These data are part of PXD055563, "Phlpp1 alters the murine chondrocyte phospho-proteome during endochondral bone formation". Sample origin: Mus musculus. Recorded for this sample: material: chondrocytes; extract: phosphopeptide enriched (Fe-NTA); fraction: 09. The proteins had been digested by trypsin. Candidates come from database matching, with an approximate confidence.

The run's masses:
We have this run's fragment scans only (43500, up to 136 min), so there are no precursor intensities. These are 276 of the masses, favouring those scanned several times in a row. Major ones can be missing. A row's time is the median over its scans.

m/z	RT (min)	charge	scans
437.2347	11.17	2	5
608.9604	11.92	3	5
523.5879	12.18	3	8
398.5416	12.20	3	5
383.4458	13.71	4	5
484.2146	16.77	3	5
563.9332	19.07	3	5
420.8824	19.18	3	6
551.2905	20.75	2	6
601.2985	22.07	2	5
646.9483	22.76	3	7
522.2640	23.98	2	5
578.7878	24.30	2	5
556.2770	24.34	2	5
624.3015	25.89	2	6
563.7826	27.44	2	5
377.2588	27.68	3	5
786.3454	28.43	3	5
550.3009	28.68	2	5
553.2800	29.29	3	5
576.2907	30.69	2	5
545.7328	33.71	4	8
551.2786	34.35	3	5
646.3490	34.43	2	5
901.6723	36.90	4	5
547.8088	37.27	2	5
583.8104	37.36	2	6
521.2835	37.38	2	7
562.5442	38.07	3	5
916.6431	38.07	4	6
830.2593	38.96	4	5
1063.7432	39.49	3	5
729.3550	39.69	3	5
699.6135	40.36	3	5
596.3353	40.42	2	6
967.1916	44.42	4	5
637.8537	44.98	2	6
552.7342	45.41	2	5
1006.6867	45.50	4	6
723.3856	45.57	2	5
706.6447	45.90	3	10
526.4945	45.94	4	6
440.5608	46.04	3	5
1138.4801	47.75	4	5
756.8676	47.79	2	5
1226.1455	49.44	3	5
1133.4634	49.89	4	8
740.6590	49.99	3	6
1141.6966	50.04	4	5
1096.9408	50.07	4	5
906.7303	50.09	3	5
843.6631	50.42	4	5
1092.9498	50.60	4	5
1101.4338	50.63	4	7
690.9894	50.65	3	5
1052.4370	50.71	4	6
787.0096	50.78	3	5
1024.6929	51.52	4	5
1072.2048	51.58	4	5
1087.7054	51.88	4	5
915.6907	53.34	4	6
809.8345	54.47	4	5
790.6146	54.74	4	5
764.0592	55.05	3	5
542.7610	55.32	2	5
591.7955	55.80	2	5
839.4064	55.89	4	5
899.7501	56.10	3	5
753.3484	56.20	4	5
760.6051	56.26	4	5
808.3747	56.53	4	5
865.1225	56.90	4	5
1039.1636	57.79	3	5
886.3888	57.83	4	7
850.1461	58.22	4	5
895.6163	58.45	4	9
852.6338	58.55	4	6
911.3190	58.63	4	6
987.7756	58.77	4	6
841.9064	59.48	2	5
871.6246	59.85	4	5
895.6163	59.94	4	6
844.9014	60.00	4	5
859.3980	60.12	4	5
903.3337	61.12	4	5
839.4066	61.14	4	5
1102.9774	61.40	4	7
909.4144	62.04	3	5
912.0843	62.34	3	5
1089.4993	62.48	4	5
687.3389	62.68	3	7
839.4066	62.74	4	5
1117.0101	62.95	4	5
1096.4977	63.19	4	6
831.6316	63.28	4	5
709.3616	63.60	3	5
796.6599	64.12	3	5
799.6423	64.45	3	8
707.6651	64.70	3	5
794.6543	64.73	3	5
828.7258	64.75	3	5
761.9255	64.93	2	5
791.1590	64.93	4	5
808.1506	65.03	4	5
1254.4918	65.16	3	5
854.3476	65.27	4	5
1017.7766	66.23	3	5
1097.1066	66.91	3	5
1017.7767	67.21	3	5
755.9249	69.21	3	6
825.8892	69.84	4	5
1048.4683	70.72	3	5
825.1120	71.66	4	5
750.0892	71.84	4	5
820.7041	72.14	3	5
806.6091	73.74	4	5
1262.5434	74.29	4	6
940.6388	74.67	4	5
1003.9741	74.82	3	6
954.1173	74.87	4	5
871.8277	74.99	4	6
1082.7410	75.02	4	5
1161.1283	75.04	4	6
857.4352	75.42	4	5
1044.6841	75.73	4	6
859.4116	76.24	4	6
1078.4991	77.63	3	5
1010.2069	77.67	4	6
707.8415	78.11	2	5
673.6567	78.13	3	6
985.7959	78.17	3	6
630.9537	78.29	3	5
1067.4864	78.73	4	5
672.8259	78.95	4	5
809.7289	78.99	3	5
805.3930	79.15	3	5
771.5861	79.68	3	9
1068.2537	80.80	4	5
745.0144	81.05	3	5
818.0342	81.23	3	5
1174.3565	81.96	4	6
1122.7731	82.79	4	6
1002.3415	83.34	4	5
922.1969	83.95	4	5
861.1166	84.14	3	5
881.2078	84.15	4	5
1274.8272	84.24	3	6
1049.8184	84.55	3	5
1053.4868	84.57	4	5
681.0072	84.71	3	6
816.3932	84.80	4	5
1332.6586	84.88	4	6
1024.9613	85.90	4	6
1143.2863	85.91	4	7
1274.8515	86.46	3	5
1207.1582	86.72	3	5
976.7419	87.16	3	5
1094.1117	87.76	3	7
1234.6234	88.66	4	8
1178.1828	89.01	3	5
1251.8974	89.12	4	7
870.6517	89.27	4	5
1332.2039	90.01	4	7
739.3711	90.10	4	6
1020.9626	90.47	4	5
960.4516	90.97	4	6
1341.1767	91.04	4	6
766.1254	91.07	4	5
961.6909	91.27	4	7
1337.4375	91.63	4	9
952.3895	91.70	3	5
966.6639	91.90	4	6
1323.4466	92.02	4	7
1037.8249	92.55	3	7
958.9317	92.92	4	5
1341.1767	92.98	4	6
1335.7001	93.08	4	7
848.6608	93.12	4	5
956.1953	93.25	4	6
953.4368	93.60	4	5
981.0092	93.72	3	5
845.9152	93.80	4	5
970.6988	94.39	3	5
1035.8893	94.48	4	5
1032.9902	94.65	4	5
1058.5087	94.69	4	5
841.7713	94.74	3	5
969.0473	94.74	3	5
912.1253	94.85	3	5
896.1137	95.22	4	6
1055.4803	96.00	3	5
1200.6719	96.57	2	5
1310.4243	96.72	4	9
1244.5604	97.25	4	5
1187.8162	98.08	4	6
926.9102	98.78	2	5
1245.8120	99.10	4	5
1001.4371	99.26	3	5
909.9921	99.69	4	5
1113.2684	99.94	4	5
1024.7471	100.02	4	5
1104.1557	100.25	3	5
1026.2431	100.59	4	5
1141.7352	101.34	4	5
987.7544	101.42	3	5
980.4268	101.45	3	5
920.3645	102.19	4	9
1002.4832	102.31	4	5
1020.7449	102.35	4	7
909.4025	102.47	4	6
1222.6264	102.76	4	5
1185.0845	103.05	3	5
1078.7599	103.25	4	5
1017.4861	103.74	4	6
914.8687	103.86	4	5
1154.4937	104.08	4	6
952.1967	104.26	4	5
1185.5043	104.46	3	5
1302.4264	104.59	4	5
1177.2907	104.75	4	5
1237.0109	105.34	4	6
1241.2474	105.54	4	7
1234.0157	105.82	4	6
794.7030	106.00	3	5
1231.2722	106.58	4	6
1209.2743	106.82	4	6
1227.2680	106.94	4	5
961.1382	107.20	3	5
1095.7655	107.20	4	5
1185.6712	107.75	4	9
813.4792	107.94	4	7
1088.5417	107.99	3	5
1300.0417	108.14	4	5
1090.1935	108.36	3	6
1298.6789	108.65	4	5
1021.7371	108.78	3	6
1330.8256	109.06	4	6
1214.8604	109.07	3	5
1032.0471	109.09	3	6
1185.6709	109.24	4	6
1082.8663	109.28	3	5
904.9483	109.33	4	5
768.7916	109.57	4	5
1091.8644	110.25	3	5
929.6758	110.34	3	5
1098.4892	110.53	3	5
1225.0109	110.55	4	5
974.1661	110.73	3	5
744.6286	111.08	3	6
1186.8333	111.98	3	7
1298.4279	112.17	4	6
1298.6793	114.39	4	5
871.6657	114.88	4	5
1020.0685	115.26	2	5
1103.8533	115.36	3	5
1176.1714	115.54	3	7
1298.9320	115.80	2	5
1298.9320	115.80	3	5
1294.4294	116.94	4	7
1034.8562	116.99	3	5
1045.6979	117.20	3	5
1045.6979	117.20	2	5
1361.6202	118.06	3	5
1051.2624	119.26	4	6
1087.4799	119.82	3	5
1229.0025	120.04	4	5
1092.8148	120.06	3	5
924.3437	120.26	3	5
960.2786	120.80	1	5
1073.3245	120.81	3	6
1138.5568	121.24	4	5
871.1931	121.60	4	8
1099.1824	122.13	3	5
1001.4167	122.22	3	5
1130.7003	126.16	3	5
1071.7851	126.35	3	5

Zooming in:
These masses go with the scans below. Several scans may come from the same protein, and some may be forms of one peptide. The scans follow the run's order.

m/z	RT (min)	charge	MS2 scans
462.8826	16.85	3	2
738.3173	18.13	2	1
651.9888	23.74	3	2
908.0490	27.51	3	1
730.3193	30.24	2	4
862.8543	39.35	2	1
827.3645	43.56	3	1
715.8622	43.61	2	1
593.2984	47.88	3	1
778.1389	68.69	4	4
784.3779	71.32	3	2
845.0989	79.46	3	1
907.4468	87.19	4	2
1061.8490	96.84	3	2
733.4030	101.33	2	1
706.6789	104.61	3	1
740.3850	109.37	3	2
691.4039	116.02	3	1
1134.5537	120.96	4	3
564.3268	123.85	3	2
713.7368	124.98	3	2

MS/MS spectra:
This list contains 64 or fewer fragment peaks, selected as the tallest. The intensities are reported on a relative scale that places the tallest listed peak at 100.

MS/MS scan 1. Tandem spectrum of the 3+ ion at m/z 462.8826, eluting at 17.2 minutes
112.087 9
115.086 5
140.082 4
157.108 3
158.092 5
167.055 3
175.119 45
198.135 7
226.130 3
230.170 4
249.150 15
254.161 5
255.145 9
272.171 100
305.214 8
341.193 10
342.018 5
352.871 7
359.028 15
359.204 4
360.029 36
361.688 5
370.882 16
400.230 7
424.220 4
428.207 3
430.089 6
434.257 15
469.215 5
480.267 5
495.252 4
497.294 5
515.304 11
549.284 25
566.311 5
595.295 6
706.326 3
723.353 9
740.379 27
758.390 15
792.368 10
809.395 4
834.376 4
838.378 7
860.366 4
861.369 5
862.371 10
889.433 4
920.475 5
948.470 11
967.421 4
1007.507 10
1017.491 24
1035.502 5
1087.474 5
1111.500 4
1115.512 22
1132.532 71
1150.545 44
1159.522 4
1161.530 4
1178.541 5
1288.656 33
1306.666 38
First choice: [TMTpro]-EDQDRS[Phospho]PR
Assignment confidence: 99%
Source protein: Germinal-center associated nuclear protein (Mcm3ap, Q9WUU9)
Assigned peaks: 112.087 [imm. R-NH3]; 157.108 [y(1)-H2O]; 158.092 [y(1)-NH3]; 175.119 [y(1)]; 249.150 [y(4)-H3PO4^2]; 254.161 [y(2)-H2O]; 255.145 [y(2)-NH3]; 272.171 [y(2)]; 305.214 [intact tag]; 341.193 [y(3)-H3PO4]; 428.207 [y(7)-H3PO4^2]; 434.257 [b(1)]; 497.294 [y(4)-H3PO4]; 549.284 [b(2)]; 740.379 [y(6)-H3PO4]; 792.368 [b(4)]; 920.475 [a(5)]; 948.470 [b(5)]; 1017.491 [b(6)-H3PO4]

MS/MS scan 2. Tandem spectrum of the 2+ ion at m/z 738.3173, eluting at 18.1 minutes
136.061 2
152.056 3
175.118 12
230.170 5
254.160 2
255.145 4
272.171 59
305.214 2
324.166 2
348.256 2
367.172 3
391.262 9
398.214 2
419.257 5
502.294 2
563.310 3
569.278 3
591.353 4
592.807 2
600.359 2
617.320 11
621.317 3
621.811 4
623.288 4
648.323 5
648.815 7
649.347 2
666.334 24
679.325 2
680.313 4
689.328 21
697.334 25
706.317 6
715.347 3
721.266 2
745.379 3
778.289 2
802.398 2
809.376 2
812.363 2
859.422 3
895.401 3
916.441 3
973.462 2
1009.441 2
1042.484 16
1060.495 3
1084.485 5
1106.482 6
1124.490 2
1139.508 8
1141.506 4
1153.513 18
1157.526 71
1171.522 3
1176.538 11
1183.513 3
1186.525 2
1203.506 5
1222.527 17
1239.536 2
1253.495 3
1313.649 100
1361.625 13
First choice: [TMTpro]-NM[Oxidation]DQGGGGS[Phospho]PR
Assignment confidence: 99%
Source protein: Ubiquitin carboxyl-terminal hydrolase 24 (Usp24, B1AY13)
Assigned peaks: 175.118 [y(1)]; 254.160 [y(2)-H2O]; 255.145 [y(2)-NH3]; 272.171 [y(2)]; 305.214 [intact tag]; 391.262 [a(1)]; 398.214 [y(4)-H3PO4]; 419.257 [b(1)]; 502.294 [b(2)-CH4SO]; 569.278 [y(7)-H3PO4]; 617.320 [b(3)-CH4SO]; 689.328 [parent-H3PO4^2]; 697.334 [y(8)-H3PO4]; 706.317 [parent-CH4SO^2]; 745.379 [b(4)-CH4SO]; 778.289 [y(8)-NH3]; 802.398 [b(5)-CH4SO]; 809.376 [b(4)]; 812.363 [y(9)-H3PO4]; 859.422 [b(6)-CH4SO]; 916.441 [b(7)-CH4SO]; 973.462 [b(8)-CH4SO]; 1106.482 [b(9)-H3PO4]

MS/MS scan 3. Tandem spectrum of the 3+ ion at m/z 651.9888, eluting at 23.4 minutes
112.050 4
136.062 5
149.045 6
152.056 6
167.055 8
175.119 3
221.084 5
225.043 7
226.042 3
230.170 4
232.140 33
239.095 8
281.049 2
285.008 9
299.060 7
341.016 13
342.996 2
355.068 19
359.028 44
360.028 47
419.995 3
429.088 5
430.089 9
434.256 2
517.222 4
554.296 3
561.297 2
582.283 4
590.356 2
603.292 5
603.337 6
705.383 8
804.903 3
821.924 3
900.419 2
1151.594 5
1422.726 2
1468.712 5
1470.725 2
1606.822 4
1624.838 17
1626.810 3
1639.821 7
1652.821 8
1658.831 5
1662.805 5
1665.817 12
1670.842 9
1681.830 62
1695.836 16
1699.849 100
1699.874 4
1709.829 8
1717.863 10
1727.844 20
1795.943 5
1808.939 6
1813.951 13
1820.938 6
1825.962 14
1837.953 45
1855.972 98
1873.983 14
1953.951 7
First choice: [TMTpro]-ERDS[Phospho]SSEK[TMTpro]DGR
Assignment confidence: 30%
Not ruled out: [TMTpro]-ERDSS[Phospho]SEK[TMTpro]DGR - 30%; [TMTpro]-ERDSSS[Phospho]EK[TMTpro]DGR - 30%
These differ only in where the modification sits.
Source protein: Protein capicua homolog (Cic, Q924A2)
Assigned peaks for the leading candidate: 175.119 [y(1)]; 232.140 [y(2)]; 434.256 [b(1)]; 590.356 [b(2)]; 705.383 [b(3)]; 1151.594 [y(8)-H3PO4]; 1422.726 [y(10)-H3PO4]; 1624.838 [b(9)-H3PO4]; 1953.951 [parent]

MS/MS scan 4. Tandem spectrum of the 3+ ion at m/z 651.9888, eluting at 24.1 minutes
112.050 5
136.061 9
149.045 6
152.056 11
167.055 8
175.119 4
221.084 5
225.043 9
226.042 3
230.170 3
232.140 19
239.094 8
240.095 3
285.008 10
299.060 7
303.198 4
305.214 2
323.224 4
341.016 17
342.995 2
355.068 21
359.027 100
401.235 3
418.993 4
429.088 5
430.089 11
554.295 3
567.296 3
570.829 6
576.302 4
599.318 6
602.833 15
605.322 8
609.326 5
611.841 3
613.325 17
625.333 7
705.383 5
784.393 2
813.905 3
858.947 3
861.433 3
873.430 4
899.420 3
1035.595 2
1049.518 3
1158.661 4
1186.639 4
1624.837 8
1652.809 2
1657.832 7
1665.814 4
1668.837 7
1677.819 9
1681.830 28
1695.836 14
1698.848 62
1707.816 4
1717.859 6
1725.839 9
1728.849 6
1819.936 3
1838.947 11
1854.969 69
First choice: [TMTpro]-ERDSS[Phospho]SEK[TMTpro]DGR
Assignment confidence: 35%
Not ruled out: [TMTpro]-ERDS[Phospho]SSEK[TMTpro]DGR - 25%; [TMTpro]-ERDSSS[Phospho]EK[TMTpro]DGR - 25%
These differ only in where the modification sits.
Source protein: Protein capicua homolog (Cic, Q924A2)
Assigned peaks for the leading candidate: 175.119 [y(1)]; 232.140 [y(2)]; 305.214 [intact tag]; 576.302 [y(8)-H3PO4^2]; 705.383 [b(3)]; 861.433 [b(5)-H3PO4]; 1624.837 [b(9)-H3PO4]

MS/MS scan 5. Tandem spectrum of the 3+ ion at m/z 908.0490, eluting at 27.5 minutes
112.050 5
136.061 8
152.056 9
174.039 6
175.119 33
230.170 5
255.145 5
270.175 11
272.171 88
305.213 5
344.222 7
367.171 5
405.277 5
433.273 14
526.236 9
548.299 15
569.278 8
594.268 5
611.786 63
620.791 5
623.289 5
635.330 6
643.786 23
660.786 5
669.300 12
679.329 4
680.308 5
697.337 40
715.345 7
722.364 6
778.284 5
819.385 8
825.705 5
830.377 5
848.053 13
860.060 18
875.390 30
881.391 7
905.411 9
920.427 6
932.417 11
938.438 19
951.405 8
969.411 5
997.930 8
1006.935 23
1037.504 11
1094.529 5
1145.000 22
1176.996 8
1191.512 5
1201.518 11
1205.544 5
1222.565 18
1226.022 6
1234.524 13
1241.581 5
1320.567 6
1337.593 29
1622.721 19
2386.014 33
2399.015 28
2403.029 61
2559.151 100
First choice: [TMTpro]-QDSSSEVGEN[Deamidated]GRNM[Oxidation]DQGGGGS[Phospho]PR
Assignment confidence: 85%
Not ruled out: something else - 15%
Source protein: Ubiquitin carboxyl-terminal hydrolase 24 (Usp24, B1AY13)
Assigned peaks: 175.119 [y(1)]; 255.145 [y(2)-NH3]; 272.171 [y(2)]; 305.213 [intact tag]; 405.277 [a(1)]; 433.273 [b(1)]; 548.299 [b(2)]; 569.278 [y(7)-H3PO4]; 635.330 [b(3)]; 643.786 [y(13)-H3PO4^2]; 697.337 [y(8)-H3PO4]; 722.364 [b(4)]; 778.284 [y(8)-NH3]; 875.390 [parent-H3PO4^3]; 920.427 [b(6)-H2O]; 938.438 [b(6)]; 1037.504 [b(7)]; 1094.529 [b(8)]; 1176.996 [b(21)-H3PO4^2]

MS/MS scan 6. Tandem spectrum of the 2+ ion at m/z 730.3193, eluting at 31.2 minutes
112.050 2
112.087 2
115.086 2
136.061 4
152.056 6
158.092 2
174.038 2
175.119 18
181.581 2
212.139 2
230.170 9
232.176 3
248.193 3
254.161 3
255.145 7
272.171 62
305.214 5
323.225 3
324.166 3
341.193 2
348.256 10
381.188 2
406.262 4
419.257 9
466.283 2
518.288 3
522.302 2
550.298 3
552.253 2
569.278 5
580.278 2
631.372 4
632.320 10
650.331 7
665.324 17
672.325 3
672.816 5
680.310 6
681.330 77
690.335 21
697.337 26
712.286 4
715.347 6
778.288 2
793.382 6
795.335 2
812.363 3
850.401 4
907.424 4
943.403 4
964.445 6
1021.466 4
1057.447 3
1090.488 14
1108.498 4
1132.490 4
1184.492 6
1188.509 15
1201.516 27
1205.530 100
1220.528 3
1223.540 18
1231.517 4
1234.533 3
Compared with scan 2, the neutral mass is about 16.00 Da lighter. Shared peaks include that scan's b(1), y(1) and y(2). Moved by the same mass: scan 2's b(4) to 793.382.
First choice: [TMTpro]-NMDQGGGGS[Phospho]PR
Assignment confidence: 99%
Source protein: Ubiquitin carboxyl-terminal hydrolase 24 (Usp24, B1AY13)
Assigned peaks: 112.087 [imm. R-NH3]; 158.092 [y(1)-NH3]; 175.119 [y(1)]; 254.161 [y(2)-H2O]; 255.145 [y(2)-NH3]; 272.171 [y(2)]; 305.214 [intact tag]; 341.193 [y(3)-H3PO4]; 419.257 [b(1)]; 522.302 [a(2)]; 550.298 [b(2)]; 569.278 [y(7)-H3PO4]; 665.324 [b(3)]; 681.330 [parent-H3PO4^2]; 697.337 [y(8)-H3PO4]; 778.288 [y(8)-NH3]; 793.382 [b(4)]; 812.363 [y(9)-H3PO4]; 850.401 [b(5)]; 907.424 [b(6)]; 943.403 [y(10)-H3PO4]; 964.445 [b(7)]; 1021.466 [b(8)]; 1090.488 [b(9)-H3PO4]

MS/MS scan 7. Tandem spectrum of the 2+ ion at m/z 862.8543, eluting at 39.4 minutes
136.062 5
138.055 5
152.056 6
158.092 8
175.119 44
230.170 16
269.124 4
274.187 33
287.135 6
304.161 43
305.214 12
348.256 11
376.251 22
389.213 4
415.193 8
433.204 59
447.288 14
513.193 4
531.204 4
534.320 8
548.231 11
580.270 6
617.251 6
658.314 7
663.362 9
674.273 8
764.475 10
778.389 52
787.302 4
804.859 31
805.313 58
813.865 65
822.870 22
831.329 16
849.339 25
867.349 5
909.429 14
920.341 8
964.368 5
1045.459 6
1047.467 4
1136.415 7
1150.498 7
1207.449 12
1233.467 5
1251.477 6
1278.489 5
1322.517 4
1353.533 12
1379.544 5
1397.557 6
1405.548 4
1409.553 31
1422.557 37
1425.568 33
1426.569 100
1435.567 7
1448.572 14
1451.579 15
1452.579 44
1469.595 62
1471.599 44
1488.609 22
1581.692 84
First choice: [TMTpro]-AASEDMTS[Phospho]DEER
Assignment confidence: 90%
Not ruled out: [TMTpro]-AASEDMT[Phospho]SDEER - 5%
These differ only in where the modification sits.
Source protein: Protein capicua homolog (Cic, Q924A2)
Assigned peaks for the leading candidate: 158.092 [y(1)-NH3]; 175.119 [y(1)]; 287.135 [y(2)-NH3]; 304.161 [y(2)]; 305.214 [intact tag]; 348.256 [a(1)]; 376.251 [b(1)]; 415.193 [y(3)-H2O]; 433.204 [y(3)]; 447.288 [b(2)]; 531.204 [y(4)-NH3]; 534.320 [b(3)]; 548.231 [y(4)]; 617.251 [y(5)-H3PO4]; 663.362 [b(4)]; 778.389 [b(5)]; 813.865 [parent-H3PO4^2]; 849.339 [y(7)-H3PO4]; 909.429 [b(6)]; 964.368 [y(8)-H3PO4]; 1251.477 [y(11)-H3PO4]

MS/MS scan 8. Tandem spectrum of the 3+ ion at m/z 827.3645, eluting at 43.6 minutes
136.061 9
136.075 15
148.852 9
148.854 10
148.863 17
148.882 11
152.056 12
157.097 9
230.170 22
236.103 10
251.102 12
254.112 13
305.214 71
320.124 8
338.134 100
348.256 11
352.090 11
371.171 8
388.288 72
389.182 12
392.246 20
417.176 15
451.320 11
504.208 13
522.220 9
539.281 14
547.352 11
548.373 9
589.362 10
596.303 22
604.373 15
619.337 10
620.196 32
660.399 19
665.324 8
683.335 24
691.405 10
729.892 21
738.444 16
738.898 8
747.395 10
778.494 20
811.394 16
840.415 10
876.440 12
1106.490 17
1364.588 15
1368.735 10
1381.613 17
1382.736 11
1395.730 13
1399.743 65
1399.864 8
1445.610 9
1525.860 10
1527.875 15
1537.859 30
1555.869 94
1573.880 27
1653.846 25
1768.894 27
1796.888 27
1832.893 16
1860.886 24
First choice: [TMTpro]-SM[Oxidation]GSQEDDSGNK[TMTpro]PSS[Phospho]YS
Assignment confidence: 50%
Not ruled out: [TMTpro]-SM[Oxidation]GSQEDDSGNK[TMTpro]PS[Phospho]SYS - 40%; [TMTpro]-SM[Oxidation]GSQEDDSGNK[TMTpro]PSSYS[Phospho] - 10%
These differ only in where the modification sits.
Source protein: COP9 signalosome complex subunit 3 (Cops3, O88543)
Assigned peaks for the leading candidate: 136.075 [imm. Y]; 251.102 [y(2)-H2O]; 305.214 [intact tag]; 338.134 [y(3)-H3PO4]; 352.090 [PSS[Phospho] internal]; 392.246 [b(1)]; 522.220 [y(5)-H3PO4]; 539.281 [b(2)]; 596.303 [b(3)]; 604.373 [GNK[TMTpro] internal]; 619.337 [b(4)-CH4SO]; 620.196 [y(5)]; 665.324 [b(4)-H2O]; 683.335 [b(4)]; 691.405 [SGNK[TMTpro] internal]; 747.395 [b(5)-CH4SO]; 811.394 [b(5)]; 876.440 [b(6)-CH4SO]; 1106.490 [b(15)^2]; 1364.588 [b(11)-CH4SO]; 1796.888 [b(12)-CH4SO]; 1832.893 [a(12)]; 1860.886 [b(12)]

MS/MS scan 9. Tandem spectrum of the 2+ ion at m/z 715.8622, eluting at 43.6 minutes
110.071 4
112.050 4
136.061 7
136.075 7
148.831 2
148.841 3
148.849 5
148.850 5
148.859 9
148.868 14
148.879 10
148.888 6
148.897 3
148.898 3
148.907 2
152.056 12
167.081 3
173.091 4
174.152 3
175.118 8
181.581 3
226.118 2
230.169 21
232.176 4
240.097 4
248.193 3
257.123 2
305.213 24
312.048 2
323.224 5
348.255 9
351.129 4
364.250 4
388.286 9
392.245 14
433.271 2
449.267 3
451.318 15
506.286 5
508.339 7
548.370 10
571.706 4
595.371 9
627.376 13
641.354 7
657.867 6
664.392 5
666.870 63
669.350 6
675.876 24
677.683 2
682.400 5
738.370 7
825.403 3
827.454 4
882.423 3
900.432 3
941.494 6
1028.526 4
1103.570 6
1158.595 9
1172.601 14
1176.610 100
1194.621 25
First choice: [TMTpro]-SGGYS[Phospho]SGK[TMTpro]
Assignment confidence: 98%
Source protein: Protein disulfide-isomerase A6 (Pdia6, Q922R8)
Assigned peaks: 136.075 [imm. Y]; 305.213 [intact tag]; 364.250 [a(1)]; 392.245 [b(1)]; 449.267 [b(2)]; 451.318 [y(1)]; 506.286 [b(3)]; 508.339 [y(2)]; 595.371 [y(3)]; 641.354 [a(4)]; 664.392 [y(4)-H3PO4]; 666.870 [parent-H3PO4^2]; 669.350 [b(4)]; 738.370 [b(5)-H3PO4]; 825.403 [b(6)-H3PO4]; 827.454 [y(5)-H3PO4]; 882.423 [b(7)-H3PO4]; 941.494 [y(7)-H3PO4]

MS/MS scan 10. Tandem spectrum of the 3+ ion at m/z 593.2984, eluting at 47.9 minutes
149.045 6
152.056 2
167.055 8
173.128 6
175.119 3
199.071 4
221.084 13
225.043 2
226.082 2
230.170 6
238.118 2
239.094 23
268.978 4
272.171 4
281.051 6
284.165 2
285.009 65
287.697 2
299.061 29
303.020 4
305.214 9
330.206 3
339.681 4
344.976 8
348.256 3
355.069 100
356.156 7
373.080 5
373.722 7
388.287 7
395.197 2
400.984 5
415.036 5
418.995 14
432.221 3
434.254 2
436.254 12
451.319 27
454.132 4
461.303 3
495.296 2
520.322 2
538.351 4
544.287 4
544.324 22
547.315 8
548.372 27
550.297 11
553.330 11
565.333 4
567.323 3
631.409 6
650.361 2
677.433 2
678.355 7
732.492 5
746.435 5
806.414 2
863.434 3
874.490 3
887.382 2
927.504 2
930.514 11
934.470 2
First choice: [TMTpro]-MNQQGADT[Phospho]PK[TMTpro]
Assignment confidence: 99%
Source protein: SEC14-like protein 2 (Sec14l2, Q99J08)
Assigned peaks: 305.214 [intact tag]; 373.722 [y(4)-H3PO4^2]; 436.254 [b(1)]; 451.319 [y(1)]; 548.372 [y(2)]; 550.297 [b(2)]; 631.409 [y(3)-H3PO4]; 650.361 [a(3)]; 678.355 [b(3)]; 746.435 [y(4)-H3PO4]; 806.414 [b(4)]; 863.434 [b(5)]; 874.490 [y(6)-H3PO4]; 934.470 [b(6)]

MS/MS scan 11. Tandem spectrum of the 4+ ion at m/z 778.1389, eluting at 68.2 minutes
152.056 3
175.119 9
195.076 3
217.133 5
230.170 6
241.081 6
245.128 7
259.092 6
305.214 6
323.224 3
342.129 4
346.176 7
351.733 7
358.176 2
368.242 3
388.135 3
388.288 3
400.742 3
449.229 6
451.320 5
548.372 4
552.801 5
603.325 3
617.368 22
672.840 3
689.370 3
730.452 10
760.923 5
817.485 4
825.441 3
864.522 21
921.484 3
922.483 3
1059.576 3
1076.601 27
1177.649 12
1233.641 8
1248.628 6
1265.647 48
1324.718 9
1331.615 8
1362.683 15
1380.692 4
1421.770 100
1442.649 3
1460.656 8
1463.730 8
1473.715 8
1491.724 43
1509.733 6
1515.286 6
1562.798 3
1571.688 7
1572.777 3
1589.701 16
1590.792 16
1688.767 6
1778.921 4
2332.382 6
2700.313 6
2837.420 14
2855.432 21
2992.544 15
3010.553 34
First choice: [TMTpro]-RSS[Phospho]ISGTEEEEVPFTPDEQK[TMTpro]R
Assignment confidence: 55%
Not ruled out: [TMTpro]-RS[Phospho]SISGTEEEEVPFTPDEQK[TMTpro]R - 40%
These differ only in where the modification sits.
Source protein: Zinc finger protein 185 (Zfp185, G5E8W8)
Assigned peaks for the leading candidate: 175.119 [y(1)]; 217.133 [PF-CO internal]; 241.081 [EE-H2O internal]; 245.128 [PF internal]; 259.092 [EE internal]; 305.214 [intact tag]; 342.129 [PDE internal]; 346.176 [PFT internal]; 358.176 [b(3)^2]; 368.242 [y(3)^2]; 388.135 [EEE internal]; 449.229 [b(5)-H2O^2]; 552.801 [b(8)-H3PO4^2]; 617.368 [b(3)-H3PO4]; 730.452 [b(4)-H3PO4]; 760.923 [y(10)^2]; 817.485 [b(5)-H3PO4]; 825.441 [y(11)^2]; 864.522 [y(4)]; 1059.576 [y(6)-NH3]; 1076.601 [y(6)]; 1177.649 [y(7)]; 1233.641 [b(9)-H3PO4]; 1324.718 [y(8)]; 1331.615 [b(9)]; 1362.683 [b(10)-H3PO4]; 1421.770 [y(9)]; 1442.649 [b(10)-H2O]; 1460.656 [b(10)]; 1491.724 [b(11)-H3PO4]; 1571.688 [b(11)-H2O]; 1589.701 [b(11)]; 1590.792 [b(12)-H3PO4]; 1688.767 [b(12)]; 1778.921 [y(12)]; 2837.420 [b(20)-H3PO4]

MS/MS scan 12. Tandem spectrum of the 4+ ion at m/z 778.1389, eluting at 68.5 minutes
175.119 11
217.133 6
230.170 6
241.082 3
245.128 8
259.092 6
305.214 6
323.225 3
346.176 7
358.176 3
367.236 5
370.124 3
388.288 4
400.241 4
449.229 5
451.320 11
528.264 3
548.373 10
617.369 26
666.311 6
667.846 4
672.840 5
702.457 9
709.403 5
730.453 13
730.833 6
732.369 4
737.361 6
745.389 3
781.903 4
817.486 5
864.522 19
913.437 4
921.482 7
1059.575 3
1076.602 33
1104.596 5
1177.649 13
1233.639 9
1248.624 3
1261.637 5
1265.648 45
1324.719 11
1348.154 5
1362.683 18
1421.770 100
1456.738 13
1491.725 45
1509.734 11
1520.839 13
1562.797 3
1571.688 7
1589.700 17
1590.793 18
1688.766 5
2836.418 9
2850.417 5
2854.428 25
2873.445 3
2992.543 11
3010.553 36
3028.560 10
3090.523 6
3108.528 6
First choice: [TMTpro]-RSS[Phospho]ISGTEEEEVPFTPDEQK[TMTpro]R
Assignment confidence: 50%
Not ruled out: [TMTpro]-RS[Phospho]SISGTEEEEVPFTPDEQK[TMTpro]R - 40%
These differ only in where the modification sits.
Source protein: Zinc finger protein 185 (Zfp185, G5E8W8)
Assigned peaks for the leading candidate: 175.119 [y(1)]; 217.133 [PF-CO internal]; 241.082 [EE-H2O internal]; 245.128 [PF internal]; 259.092 [EE internal]; 305.214 [intact tag]; 346.176 [PFT internal]; 358.176 [b(3)^2]; 449.229 [b(5)-H2O^2]; 528.264 [b(7)-H2O^2]; 617.369 [b(3)-H3PO4]; 666.311 [b(9)^2]; 730.453 [b(4)-H3PO4]; 730.833 [b(10)^2]; 732.369 [y(16)^3]; 817.486 [b(5)-H3PO4]; 864.522 [y(4)]; 1059.575 [y(6)-NH3]; 1076.602 [y(6)]; 1104.596 [b(8)-H3PO4]; 1177.649 [y(7)]; 1233.639 [b(9)-H3PO4]; 1324.719 [y(8)]; 1362.683 [b(10)-H3PO4]; 1421.770 [y(9)]; 1491.725 [b(11)-H3PO4]; 1520.839 [y(10)]; 1571.688 [b(11)-H2O]; 1589.700 [b(11)]; 1590.793 [b(12)-H3PO4]; 1688.766 [b(12)]

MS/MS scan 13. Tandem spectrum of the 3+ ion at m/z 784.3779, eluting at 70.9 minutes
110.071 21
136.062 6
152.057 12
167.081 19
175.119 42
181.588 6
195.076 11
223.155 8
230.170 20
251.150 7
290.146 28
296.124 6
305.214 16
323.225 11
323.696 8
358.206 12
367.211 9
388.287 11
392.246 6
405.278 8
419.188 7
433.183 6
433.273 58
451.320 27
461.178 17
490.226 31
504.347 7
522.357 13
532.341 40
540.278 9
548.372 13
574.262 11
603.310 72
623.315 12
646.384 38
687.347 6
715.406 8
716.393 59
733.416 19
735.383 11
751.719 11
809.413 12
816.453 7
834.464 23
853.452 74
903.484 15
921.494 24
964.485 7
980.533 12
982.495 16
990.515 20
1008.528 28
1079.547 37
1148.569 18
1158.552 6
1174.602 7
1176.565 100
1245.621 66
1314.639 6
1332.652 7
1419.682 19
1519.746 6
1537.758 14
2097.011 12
First choice: [TMTpro]-QVNSTSSPS[Phospho]PEHLLAEDR
Assignment confidence: 99%
Source protein: Uracil phosphoribosyltransferase homolog (Uprt, B1AVZ0)
Assigned peaks: 110.071 [imm. H]; 175.119 [y(1)]; 223.155 [HL-CO internal]; 251.150 [HL internal]; 290.146 [y(2)]; 305.214 [intact tag]; 405.278 [a(1)]; 419.188 [y(3)]; 433.273 [b(1)]; 490.226 [y(4)]; 504.347 [a(2)]; 532.341 [b(2)]; 540.278 [y(9)^2]; 603.310 [y(5)]; 623.315 [y(11)-H3PO4^2]; 646.384 [b(3)]; 715.406 [b(4)-H2O]; 716.393 [y(6)]; 733.416 [b(4)]; 751.719 [parent-H3PO4^3]; 816.453 [b(5)-H2O]; 834.464 [b(5)]; 853.452 [y(7)]; 903.484 [b(6)-H2O]; 921.494 [b(6)]; 964.485 [y(8)-H2O]; 980.533 [a(7)]; 982.495 [y(8)]; 990.515 [b(7)-H2O]; 1008.528 [b(7)]; 1079.547 [y(9)]; 1148.569 [y(10)-H3PO4]; 1174.602 [b(9)-H3PO4]; 1245.621 [y(11)-H3PO4]; 1332.652 [y(12)-H3PO4]; 1419.682 [y(13)-H3PO4]; 1537.758 [b(12)-H3PO4]

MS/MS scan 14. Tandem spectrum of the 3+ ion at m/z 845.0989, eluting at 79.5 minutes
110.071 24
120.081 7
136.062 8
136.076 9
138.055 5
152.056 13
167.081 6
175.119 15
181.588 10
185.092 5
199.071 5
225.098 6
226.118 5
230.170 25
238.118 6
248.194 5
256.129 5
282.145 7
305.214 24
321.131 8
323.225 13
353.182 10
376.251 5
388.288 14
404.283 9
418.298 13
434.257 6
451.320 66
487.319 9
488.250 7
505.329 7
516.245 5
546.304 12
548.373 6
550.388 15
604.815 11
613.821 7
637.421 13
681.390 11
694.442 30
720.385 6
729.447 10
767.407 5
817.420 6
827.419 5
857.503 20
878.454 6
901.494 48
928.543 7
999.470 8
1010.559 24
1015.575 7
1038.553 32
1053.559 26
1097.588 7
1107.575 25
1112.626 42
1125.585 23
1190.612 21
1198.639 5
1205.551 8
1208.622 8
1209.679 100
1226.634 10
First choice: [TMTpro]-LS[Phospho]LEGDHSTPPSAYGSVK[TMTpro]
Assignment confidence: 99%
Source protein: Annexin A2 (Anxa2, P07356)
Assigned peaks: 110.071 [imm. H]; 136.076 [imm. Y]; 167.081 [PS-H2O internal]; 185.092 [PS internal]; 225.098 [HS internal]; 238.118 [PSA-H2O internal]; 256.129 [PSA internal]; 282.145 [PPS internal]; 305.214 [intact tag]; 353.182 [PPSA internal]; 418.298 [b(1)]; 451.320 [y(1)]; 487.319 [b(2)-H3PO4]; 516.245 [PPSAY internal]; 550.388 [y(2)]; 613.821 [b(9)-H3PO4^2]; 637.421 [y(3)]; 694.442 [y(4)]; 729.447 [b(4)-H3PO4]; 827.419 [b(4)]; 857.503 [y(5)]; 901.494 [b(6)-H3PO4]; 928.543 [y(6)]; 999.470 [b(6)]; 1015.575 [y(7)]; 1038.553 [b(7)-H3PO4]; 1112.626 [y(8)]; 1125.585 [b(8)-H3PO4]; 1205.551 [b(8)-H2O]; 1209.679 [y(9)]; 1226.634 [b(9)-H3PO4]

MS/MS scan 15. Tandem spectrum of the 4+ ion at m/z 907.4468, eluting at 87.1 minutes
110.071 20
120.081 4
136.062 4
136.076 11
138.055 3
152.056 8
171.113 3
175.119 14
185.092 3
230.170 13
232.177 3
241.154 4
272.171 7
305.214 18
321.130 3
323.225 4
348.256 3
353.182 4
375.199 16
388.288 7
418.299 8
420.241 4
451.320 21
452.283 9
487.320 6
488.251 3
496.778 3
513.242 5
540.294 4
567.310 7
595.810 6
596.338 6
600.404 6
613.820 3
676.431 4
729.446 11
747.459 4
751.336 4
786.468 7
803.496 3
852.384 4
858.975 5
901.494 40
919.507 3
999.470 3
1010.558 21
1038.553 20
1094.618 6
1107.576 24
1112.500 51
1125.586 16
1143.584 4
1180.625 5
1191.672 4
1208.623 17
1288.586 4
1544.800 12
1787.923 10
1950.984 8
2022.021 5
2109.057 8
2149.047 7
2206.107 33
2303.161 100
Relative to scan 14, the neutral mass is about 1093.48 Da heavier. Recurring here: that scan's b(1) and b(6). Moved by the same mass: scan 14's y(1) to 1544.800 (y(10) here), y(4) to 1787.923 (y(13) here), y(5) to 1950.984 (y(14) here), y(6) to 2022.021 (y(15) here), y(7) to 2109.057 (y(16) here).
First choice: [TMTpro]-LS[Phospho]LEGDHSTPPSAYGSVK[TMTpro]PYTNFDAER
Assignment confidence: 99%
Source protein: Annexin A2 (Anxa2, P07356)
Assigned peaks: 110.071 [imm. H]; 120.081 [imm. F]; 136.076 [imm. Y]; 175.119 [y(1)]; 185.092 [PS internal]; 305.214 [intact tag]; 353.182 [PPSA internal]; 375.199 [y(3)]; 418.299 [b(1)]; 487.320 [b(2)-H3PO4]; 600.404 [b(3)-H3PO4]; 613.820 [b(9)-H3PO4^2]; 676.431 [GSVK[TMTpro] internal]; 729.446 [b(4)-H3PO4]; 751.336 [y(6)]; 786.468 [b(5)-H3PO4]; 852.384 [y(7)]; 901.494 [b(6)-H3PO4]; 999.470 [b(6)]; 1038.553 [b(7)-H3PO4]; 1112.500 [y(9)]; 1125.586 [b(8)-H3PO4]; 1544.800 [y(10)]; 1787.923 [y(13)]; 1950.984 [y(14)]; 2022.021 [y(15)]; 2109.057 [y(16)]; 2206.107 [y(17)]; 2303.161 [y(18)]

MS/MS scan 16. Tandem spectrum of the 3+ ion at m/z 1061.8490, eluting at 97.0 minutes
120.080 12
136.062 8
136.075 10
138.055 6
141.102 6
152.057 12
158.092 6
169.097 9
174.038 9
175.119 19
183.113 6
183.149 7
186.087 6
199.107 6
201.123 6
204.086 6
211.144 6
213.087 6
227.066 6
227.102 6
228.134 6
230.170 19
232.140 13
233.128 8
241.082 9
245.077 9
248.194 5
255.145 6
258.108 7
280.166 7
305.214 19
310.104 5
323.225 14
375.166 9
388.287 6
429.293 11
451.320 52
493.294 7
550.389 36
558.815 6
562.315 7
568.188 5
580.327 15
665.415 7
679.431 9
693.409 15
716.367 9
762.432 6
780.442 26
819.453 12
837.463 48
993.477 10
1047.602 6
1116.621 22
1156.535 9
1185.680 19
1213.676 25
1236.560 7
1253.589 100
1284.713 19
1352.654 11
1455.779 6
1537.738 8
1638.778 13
First choice: [TMTpro]-TSSISGPLS[Phospho]PAYTGQVPYNYNQLEGR
Assignment confidence: 99%
Source protein: Isoform 2 of Spectrin beta chain, non-erythrocytic 1 (Sptbn1, Q62261-2)
Assigned peaks: 136.075 [imm. Y]; 141.102 [PA-CO internal]; 158.092 [y(1)-NH3]; 169.097 [PA internal]; 175.119 [y(1)]; 183.113 [SI-H2O internal]; 183.149 [PL-CO internal]; 186.087 [GQ internal]; 201.123 [SI internal]; 211.144 [PL internal]; 228.134 [QV internal]; 232.140 [y(2)]; 305.214 [intact tag]; 375.166 [PYN internal]; 493.294 [b(2)]; 562.315 [b(3)-H2O]; 580.327 [b(3)]; 665.415 [a(4)]; 693.409 [b(4)]; 716.367 [y(6)]; 762.432 [b(5)-H2O]; 780.442 [b(5)]; 819.453 [b(6)-H2O]; 837.463 [b(6)]; 993.477 [y(8)]; 1047.602 [b(8)]; 1116.621 [b(9)-H3PO4]; 1156.535 [y(9)]; 1213.676 [b(10)-H3PO4]; 1236.560 [y(10)-NH3]; 1253.589 [y(10)]; 1284.713 [b(11)-H3PO4]; 1352.654 [y(11)]; 1537.738 [y(13)]; 1638.778 [y(14)]

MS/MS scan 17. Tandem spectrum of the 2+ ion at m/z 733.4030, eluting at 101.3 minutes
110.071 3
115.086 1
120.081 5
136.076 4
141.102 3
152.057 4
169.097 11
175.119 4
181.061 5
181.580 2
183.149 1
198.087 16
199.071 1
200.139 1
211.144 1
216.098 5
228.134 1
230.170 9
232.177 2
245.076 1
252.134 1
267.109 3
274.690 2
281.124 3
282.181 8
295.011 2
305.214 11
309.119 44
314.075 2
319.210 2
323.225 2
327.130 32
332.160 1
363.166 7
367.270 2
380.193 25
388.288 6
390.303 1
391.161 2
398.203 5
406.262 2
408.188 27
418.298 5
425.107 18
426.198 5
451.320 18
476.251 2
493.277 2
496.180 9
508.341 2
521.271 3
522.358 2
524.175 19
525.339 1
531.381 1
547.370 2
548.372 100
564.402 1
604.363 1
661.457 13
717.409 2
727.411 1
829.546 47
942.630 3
First choice: [Acetyl]-SS[Phospho]QVIPALPK[TMTpro]
Assignment confidence: 70%
Not ruled out: [Acetyl]-S[Phospho]SQVIPALPK[TMTpro] - 30%
These differ only in where the modification sits.
Source protein: Fanconi anemia group G protein homolog (Fancg, Q9EQR6)
Assigned peaks for the leading candidate: 141.102 [PA-CO internal]; 169.097 [PA internal]; 183.149 [IP-CO internal]; 199.071 [b(2)-H3PO4]; 200.139 [QV-CO internal]; 211.144 [IP internal]; 228.134 [QV internal]; 282.181 [IPA internal]; 305.214 [intact tag]; 327.130 [b(3)-H3PO4]; 425.107 [b(3)]; 426.198 [b(4)-H3PO4]; 451.320 [y(1)]; 496.180 [a(4)]; 524.175 [b(4)]; 548.372 [y(2)]; 661.457 [y(3)]; 829.546 [y(5)]; 942.630 [y(6)]

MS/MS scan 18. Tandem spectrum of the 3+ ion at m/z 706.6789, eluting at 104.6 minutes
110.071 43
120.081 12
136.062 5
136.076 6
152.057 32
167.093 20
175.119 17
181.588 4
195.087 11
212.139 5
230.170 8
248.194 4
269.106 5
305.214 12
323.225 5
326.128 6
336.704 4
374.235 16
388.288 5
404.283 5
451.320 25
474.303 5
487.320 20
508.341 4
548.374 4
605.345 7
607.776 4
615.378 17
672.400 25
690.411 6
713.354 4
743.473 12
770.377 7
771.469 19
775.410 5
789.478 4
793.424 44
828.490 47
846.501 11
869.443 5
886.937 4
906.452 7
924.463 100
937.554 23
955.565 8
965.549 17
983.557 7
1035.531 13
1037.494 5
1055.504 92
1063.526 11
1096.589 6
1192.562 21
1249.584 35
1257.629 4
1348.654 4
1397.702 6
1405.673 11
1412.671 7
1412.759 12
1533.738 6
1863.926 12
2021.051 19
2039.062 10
First choice: [TMTpro]-S[Phospho]IQGVGHMMSTMVLSR
Assignment confidence: 99%
Source protein: Inositol 1,4,5-trisphosphate-gated calcium channel ITPR3 (Itpr3, P70227)
Assigned peaks: 110.071 [imm. H]; 167.093 [GH-CO internal]; 175.119 [y(1)]; 195.087 [GH internal]; 269.106 [HM internal]; 305.214 [intact tag]; 326.128 [GHM internal]; 474.303 [y(4)]; 487.320 [b(2)-H3PO4]; 605.345 [y(5)]; 615.378 [b(3)-H3PO4]; 672.400 [b(4)-H3PO4]; 713.354 [b(3)]; 770.377 [b(4)]; 771.469 [b(5)-H3PO4]; 775.410 [y(7)-H2O]; 793.424 [y(7)]; 828.490 [b(6)-H3PO4]; 869.443 [b(5)]; 906.452 [y(8)-H2O]; 924.463 [y(8)]; 965.549 [b(7)-H3PO4]; 1035.531 [a(7)]; 1037.494 [y(9)-H2O]; 1055.504 [y(9)]; 1063.526 [b(7)]; 1096.589 [b(8)-H3PO4]; 1192.562 [y(10)]; 1249.584 [y(11)]; 1348.654 [y(12)]; 1405.673 [y(13)]; 1533.738 [y(14)]

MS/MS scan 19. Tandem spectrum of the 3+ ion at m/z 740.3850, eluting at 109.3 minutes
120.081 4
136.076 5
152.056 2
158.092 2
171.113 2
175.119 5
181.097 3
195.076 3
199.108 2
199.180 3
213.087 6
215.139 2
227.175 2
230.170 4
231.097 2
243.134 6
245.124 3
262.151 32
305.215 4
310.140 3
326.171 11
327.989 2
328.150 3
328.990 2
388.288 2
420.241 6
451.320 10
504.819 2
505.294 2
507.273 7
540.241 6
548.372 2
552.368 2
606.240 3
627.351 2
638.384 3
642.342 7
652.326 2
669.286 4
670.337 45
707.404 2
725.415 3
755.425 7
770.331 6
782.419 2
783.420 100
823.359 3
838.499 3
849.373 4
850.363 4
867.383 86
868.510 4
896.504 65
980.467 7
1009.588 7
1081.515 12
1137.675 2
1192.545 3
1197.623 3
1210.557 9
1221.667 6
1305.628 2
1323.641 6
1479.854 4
First choice: [TMTpro]-DSYLILETLPTEYDSR
Assignment confidence: 99%
Source protein: 26S proteasome regulatory subunit 6A (Psmc3, O88685)
Assigned peaks: 136.076 [imm. Y]; 158.092 [y(1)-NH3]; 171.113 [PT-CO internal]; 175.119 [y(1)]; 181.097 [PT-H2O internal]; 199.108 [PT internal]; 199.180 [LI-CO internal]; 213.087 [ET-H2O internal]; 215.139 [TL internal]; 227.175 [LI internal]; 231.097 [ET internal]; 243.134 [LE internal]; 245.124 [y(2)-NH3]; 262.151 [y(2)]; 305.215 [intact tag]; 310.140 [PTE-H2O internal]; 328.150 [PTE internal]; 420.241 [b(1)]; 507.273 [b(2)]; 540.241 [y(4)]; 606.240 [PTEYD internal]; 642.342 [a(3)]; 652.326 [b(3)-H2O]; 669.286 [y(5)]; 670.337 [b(3)]; 755.425 [a(4)]; 770.331 [y(6)]; 783.420 [b(4)]; 849.373 [y(7)-H2O]; 850.363 [y(7)-NH3]; 867.383 [y(7)]; 868.510 [a(5)]; 896.504 [b(5)]; 980.467 [y(8)]; 1009.588 [b(6)]; 1081.515 [y(9)]; 1192.545 [y(10)-H2O]; 1210.557 [y(10)]; 1221.667 [b(8)-H2O]; 1305.628 [y(11)-H2O]; 1323.641 [y(11)]
Probably mixed in: [TMTpro]-YGISLC[Carbamidomethyl]QAILDETK[TMTpro] (3+), giving 451.320 [y(1)]; 552.368 [y(2)]; 638.384 [b(3)]; 725.415 [b(4)]; 838.499 [b(5)]; 1197.623 [b(8)]

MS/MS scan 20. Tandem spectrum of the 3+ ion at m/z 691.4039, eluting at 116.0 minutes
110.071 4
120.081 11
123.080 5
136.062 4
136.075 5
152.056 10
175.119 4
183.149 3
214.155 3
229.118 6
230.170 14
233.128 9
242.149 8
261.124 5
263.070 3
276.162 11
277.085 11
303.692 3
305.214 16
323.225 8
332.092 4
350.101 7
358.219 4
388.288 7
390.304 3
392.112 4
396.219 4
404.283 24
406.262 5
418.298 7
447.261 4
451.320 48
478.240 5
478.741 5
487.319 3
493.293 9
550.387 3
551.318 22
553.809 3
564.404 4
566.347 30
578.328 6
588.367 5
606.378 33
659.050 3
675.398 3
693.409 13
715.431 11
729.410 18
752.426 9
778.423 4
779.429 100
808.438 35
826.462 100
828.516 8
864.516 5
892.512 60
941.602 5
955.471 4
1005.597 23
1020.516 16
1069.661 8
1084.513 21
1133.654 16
First choice: [TMTpro]-VM[Oxidation]LDLLQIPYDK[TMTpro]
Assignment confidence: 99%
Source protein: Inositol 1,4,5-trisphosphate-gated calcium channel ITPR3 (Itpr3, P70227)
Assigned peaks: 136.075 [imm. Y]; 214.155 [LQ-CO internal]; 229.118 [LD internal]; 233.128 [PY-CO internal]; 242.149 [LQ internal]; 261.124 [PY internal]; 305.214 [intact tag]; 404.283 [b(1)]; 451.320 [y(1)]; 487.319 [b(2)-CH4SO]; 551.318 [b(2)]; 566.347 [y(2)]; 715.431 [b(4)-CH4SO]; 729.410 [y(3)]; 779.429 [b(4)]; 826.462 [y(4)]; 828.516 [b(5)-CH4SO]; 864.516 [a(5)]; 892.512 [b(5)]; 941.602 [b(6)-CH4SO]; 1005.597 [b(6)]; 1069.661 [b(7)-CH4SO]; 1133.654 [b(7)]

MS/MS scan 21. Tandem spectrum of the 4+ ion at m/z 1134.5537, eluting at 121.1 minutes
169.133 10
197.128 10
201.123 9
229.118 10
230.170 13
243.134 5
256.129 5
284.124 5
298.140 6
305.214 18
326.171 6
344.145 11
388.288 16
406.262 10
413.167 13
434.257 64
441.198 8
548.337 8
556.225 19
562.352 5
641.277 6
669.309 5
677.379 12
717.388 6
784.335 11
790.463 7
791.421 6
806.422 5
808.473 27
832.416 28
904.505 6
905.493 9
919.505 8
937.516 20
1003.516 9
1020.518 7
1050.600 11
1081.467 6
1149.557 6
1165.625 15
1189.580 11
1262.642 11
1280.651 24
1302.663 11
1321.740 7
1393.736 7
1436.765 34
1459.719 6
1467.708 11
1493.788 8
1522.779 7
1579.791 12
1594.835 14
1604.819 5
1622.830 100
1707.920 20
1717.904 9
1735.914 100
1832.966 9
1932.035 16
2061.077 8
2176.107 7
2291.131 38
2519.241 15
First choice: [TMTpro]-EPWDGK[TMTpro]DGELPVEDDIDLS[Phospho]DVELDDLEK[TMTpro]DEL
Assignment confidence: 99%
Source protein: Protein disulfide-isomerase A6 (Pdia6, Q922R8)
Assigned peaks: 169.133 [PV-CO internal]; 197.128 [PV internal]; 201.123 [VE-CO internal]; 229.118 [VE internal]; 243.134 [y(2)-H2O]; 305.214 [intact tag]; 326.171 [PVE internal]; 344.145 [VED internal]; 406.262 [a(1)]; 434.257 [b(1)]; 441.198 [PVED internal]; 548.337 [K[TMTpro]D internal]; 556.225 [PVEDD internal]; 562.352 [EK[TMTpro] internal]; 669.309 [PVEDDI internal]; 677.379 [EK[TMTpro]D internal]; 717.388 [b(3)]; 790.463 [y(4)-H2O]; 806.422 [EK[TMTpro]DE internal]; 808.473 [y(4)]; 832.416 [b(4)]; 919.505 [y(5)-H2O]; 937.516 [y(5)]; 1003.516 [PWDGK[TMTpro]D internal]; 1050.600 [y(6)]; 1165.625 [y(7)]; 1262.642 [y(8)-H2O]; 1280.651 [y(8)]; 1321.740 [b(6)]; 1393.736 [y(9)]; 1436.765 [b(7)]; 1493.788 [b(8)]; 1522.779 [y(10)]; 1594.835 [a(9)]; 1604.819 [b(9)-H2O]; 1622.830 [b(9)]; 1707.920 [a(10)]; 1717.904 [b(10)-H2O]; 1735.914 [b(10)]; 1832.966 [b(11)]; 1932.035 [b(12)]; 2061.077 [b(13)]; 2176.107 [b(14)]; 2291.131 [b(15)]; 2519.241 [b(17)]

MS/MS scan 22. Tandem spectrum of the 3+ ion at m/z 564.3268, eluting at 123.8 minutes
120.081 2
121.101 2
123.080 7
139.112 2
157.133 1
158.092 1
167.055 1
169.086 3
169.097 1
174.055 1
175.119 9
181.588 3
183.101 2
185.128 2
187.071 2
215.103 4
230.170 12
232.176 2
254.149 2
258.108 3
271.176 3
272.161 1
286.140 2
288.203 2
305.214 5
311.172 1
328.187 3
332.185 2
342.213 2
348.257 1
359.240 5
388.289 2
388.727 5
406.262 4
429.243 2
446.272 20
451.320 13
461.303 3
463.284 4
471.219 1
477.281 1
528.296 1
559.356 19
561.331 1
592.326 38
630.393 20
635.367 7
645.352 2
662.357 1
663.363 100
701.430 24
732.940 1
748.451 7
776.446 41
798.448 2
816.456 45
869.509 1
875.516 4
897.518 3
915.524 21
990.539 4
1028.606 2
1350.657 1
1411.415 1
First choice: [TMTpro]-TGEAIVDAALSALR
Assignment confidence: 99%
Source protein: Protein disulfide-isomerase A6 (Pdia6, Q922R8)
Assigned peaks: 157.133 [AI-CO internal]; 158.092 [y(1)-NH3]; 175.119 [y(1)]; 185.128 [AI internal]; 187.071 [GE internal]; 215.103 [VD internal]; 254.149 [ALS-H2O internal]; 258.108 [GEA internal]; 271.176 [y(2)-NH3]; 272.161 [ALS internal]; 286.140 [VDA internal]; 288.203 [y(2)]; 305.214 [intact tag]; 328.187 [IVD internal]; 342.213 [y(3)-NH3]; 359.240 [y(3)]; 406.262 [b(1)]; 429.243 [y(4)-NH3]; 446.272 [y(4)]; 463.284 [b(2)]; 559.356 [y(5)]; 592.326 [b(3)]; 630.393 [y(6)]; 635.367 [a(4)]; 645.352 [b(4)-H2O]; 663.363 [b(4)]; 701.430 [y(7)]; 748.451 [a(5)]; 776.446 [b(5)]; 798.448 [y(8)-H2O]; 816.456 [y(8)]; 875.516 [b(6)]; 897.518 [y(9)-H2O]; 915.524 [y(9)]; 990.539 [b(7)]; 1028.606 [y(10)]

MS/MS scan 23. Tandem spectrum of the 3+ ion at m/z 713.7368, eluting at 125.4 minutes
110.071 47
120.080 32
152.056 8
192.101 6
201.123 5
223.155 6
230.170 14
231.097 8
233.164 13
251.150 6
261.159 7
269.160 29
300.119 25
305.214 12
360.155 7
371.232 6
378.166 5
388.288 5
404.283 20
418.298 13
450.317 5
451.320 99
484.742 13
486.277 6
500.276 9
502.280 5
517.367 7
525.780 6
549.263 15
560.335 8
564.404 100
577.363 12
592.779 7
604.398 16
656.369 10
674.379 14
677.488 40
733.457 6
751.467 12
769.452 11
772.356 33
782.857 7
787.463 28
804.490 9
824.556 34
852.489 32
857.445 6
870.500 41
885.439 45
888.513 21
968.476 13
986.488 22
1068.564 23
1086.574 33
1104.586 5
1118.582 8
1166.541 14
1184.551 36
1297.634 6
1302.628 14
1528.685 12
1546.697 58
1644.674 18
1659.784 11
First choice: [TMTpro]-VSS[Phospho]GGLTESLFILK[TMTpro]
Assignment confidence: 55%
Not ruled out: [TMTpro]-VS[Phospho]SGGLTESLFILK[TMTpro] - 40%
These differ only in where the modification sits.
Source protein: DENN domain-containing protein 1B (Dennd1b, Q3U1T9)
Assigned peaks for the leading candidate: 120.080 [imm. F]; 201.123 [SL internal]; 231.097 [TE internal]; 233.164 [LF-CO internal]; 261.159 [LF internal]; 305.214 [intact tag]; 404.283 [b(1)]; 451.320 [y(1)]; 560.335 [b(3)-H3PO4]; 564.404 [y(2)]; 577.363 [y(7)^2]; 674.379 [b(5)-H3PO4]; 677.488 [y(3)]; 772.356 [b(5)]; 787.463 [b(6)-H3PO4]; 824.556 [y(4)]; 857.445 [a(6)]; 885.439 [b(6)]; 888.513 [b(7)-H3PO4]; 968.476 [b(7)-H2O]; 986.488 [b(7)]; 1104.586 [b(9)-H3PO4]; 1184.551 [b(9)-H2O]; 1297.634 [b(10)-H2O]

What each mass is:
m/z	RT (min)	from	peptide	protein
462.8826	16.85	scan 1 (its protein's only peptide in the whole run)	[TMTpro]-EDQDRS[Phospho]PR	Mcm3ap (rests on one peptide)
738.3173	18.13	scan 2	[TMTpro]-NM[Oxidation]DQGGGGS[Phospho]PR	Usp24
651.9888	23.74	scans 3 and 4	[TMTpro]-ERDSS[Phospho]SEK[TMTpro]DGR (site uncertain)	Cic
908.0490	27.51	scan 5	[TMTpro]-QDSSSEVGEN[Deamidated]GRNM[Oxidation]DQGGGGS[Phospho]PR	Usp24
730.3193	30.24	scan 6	[TMTpro]-NMDQGGGGS[Phospho]PR	Usp24
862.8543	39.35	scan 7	[TMTpro]-AASEDMTS[Phospho]DEER (site uncertain)	Cic
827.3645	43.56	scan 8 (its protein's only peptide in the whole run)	[TMTpro]-SM[Oxidation]GSQEDDSGNK[TMTpro]PSS[Phospho]YS (site uncertain)	Cops3 (rests on one peptide)
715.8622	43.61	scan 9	[TMTpro]-SGGYS[Phospho]SGK[TMTpro]	Pdia6
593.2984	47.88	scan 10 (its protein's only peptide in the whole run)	[TMTpro]-MNQQGADT[Phospho]PK[TMTpro]	Sec14l2 (rests on one peptide)
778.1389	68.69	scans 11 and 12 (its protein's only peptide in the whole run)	[TMTpro]-RSS[Phospho]ISGTEEEEVPFTPDEQK[TMTpro]R (site uncertain)	Zfp185 (rests on one peptide)
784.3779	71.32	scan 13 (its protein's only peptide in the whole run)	[TMTpro]-QVNSTSSPS[Phospho]PEHLLAEDR	Uprt (rests on one peptide)
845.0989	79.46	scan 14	[TMTpro]-LS[Phospho]LEGDHSTPPSAYGSVK[TMTpro]	Anxa2
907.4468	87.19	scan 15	[TMTpro]-LS[Phospho]LEGDHSTPPSAYGSVK[TMTpro]PYTNFDAER	Anxa2
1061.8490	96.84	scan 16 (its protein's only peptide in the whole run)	[TMTpro]-TSSISGPLS[Phospho]PAYTGQVPYNYNQLEGR	Sptbn1 (rests on one peptide)
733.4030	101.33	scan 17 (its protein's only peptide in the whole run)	[Acetyl]-SS[Phospho]QVIPALPK[TMTpro] (site uncertain)	Fancg (rests on one peptide)
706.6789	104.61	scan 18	[TMTpro]-S[Phospho]IQGVGHMMSTMVLSR	Itpr3
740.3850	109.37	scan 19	[TMTpro]-DSYLILETLPTEYDSR	Psmc3
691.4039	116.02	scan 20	[TMTpro]-VM[Oxidation]LDLLQIPYDK[TMTpro]	Itpr3
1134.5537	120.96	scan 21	[TMTpro]-EPWDGK[TMTpro]DGELPVEDDIDLS[Phospho]DVELDDLEK[TMTpro]DEL	Pdia6
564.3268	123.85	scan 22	[TMTpro]-TGEAIVDAALSALR	Pdia6
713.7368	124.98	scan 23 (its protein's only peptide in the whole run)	[TMTpro]-VSS[Phospho]GGLTESLFILK[TMTpro] (site uncertain)	Dennd1b (rests on one peptide)

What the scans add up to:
- Scans 2, 5 and 6: 2 peptides of Ubiquitin carboxyl-terminal hydrolase 24 (Usp24, B1AY13). These scans cover residues 1920-1942 of its 2617 residues.
- Scans 3, 4 and 7: 2 peptides of Protein capicua homolog (Cic, Q924A2). These scans cover residues 1087-1097 and 1336-1347 of its 2510 residues.
- Scans 9, 21 and 22: 3 peptides of Protein disulfide-isomerase A6 (Pdia6, Q922R8). These scans cover residues 119-132, 143-150 and 410-440 of its 440 residues.
- Scans 14 and 15: 2 peptides of Annexin A2 (Anxa2, P07356). These scans cover residues 11-37 of its 339 residues.
- Scans 18 and 20: 2 peptides of Inositol 1,4,5-trisphosphate-gated calcium channel ITPR3 (Itpr3, P70227). These scans cover residues 916-931 and 1205-1216 of its 2670 residues.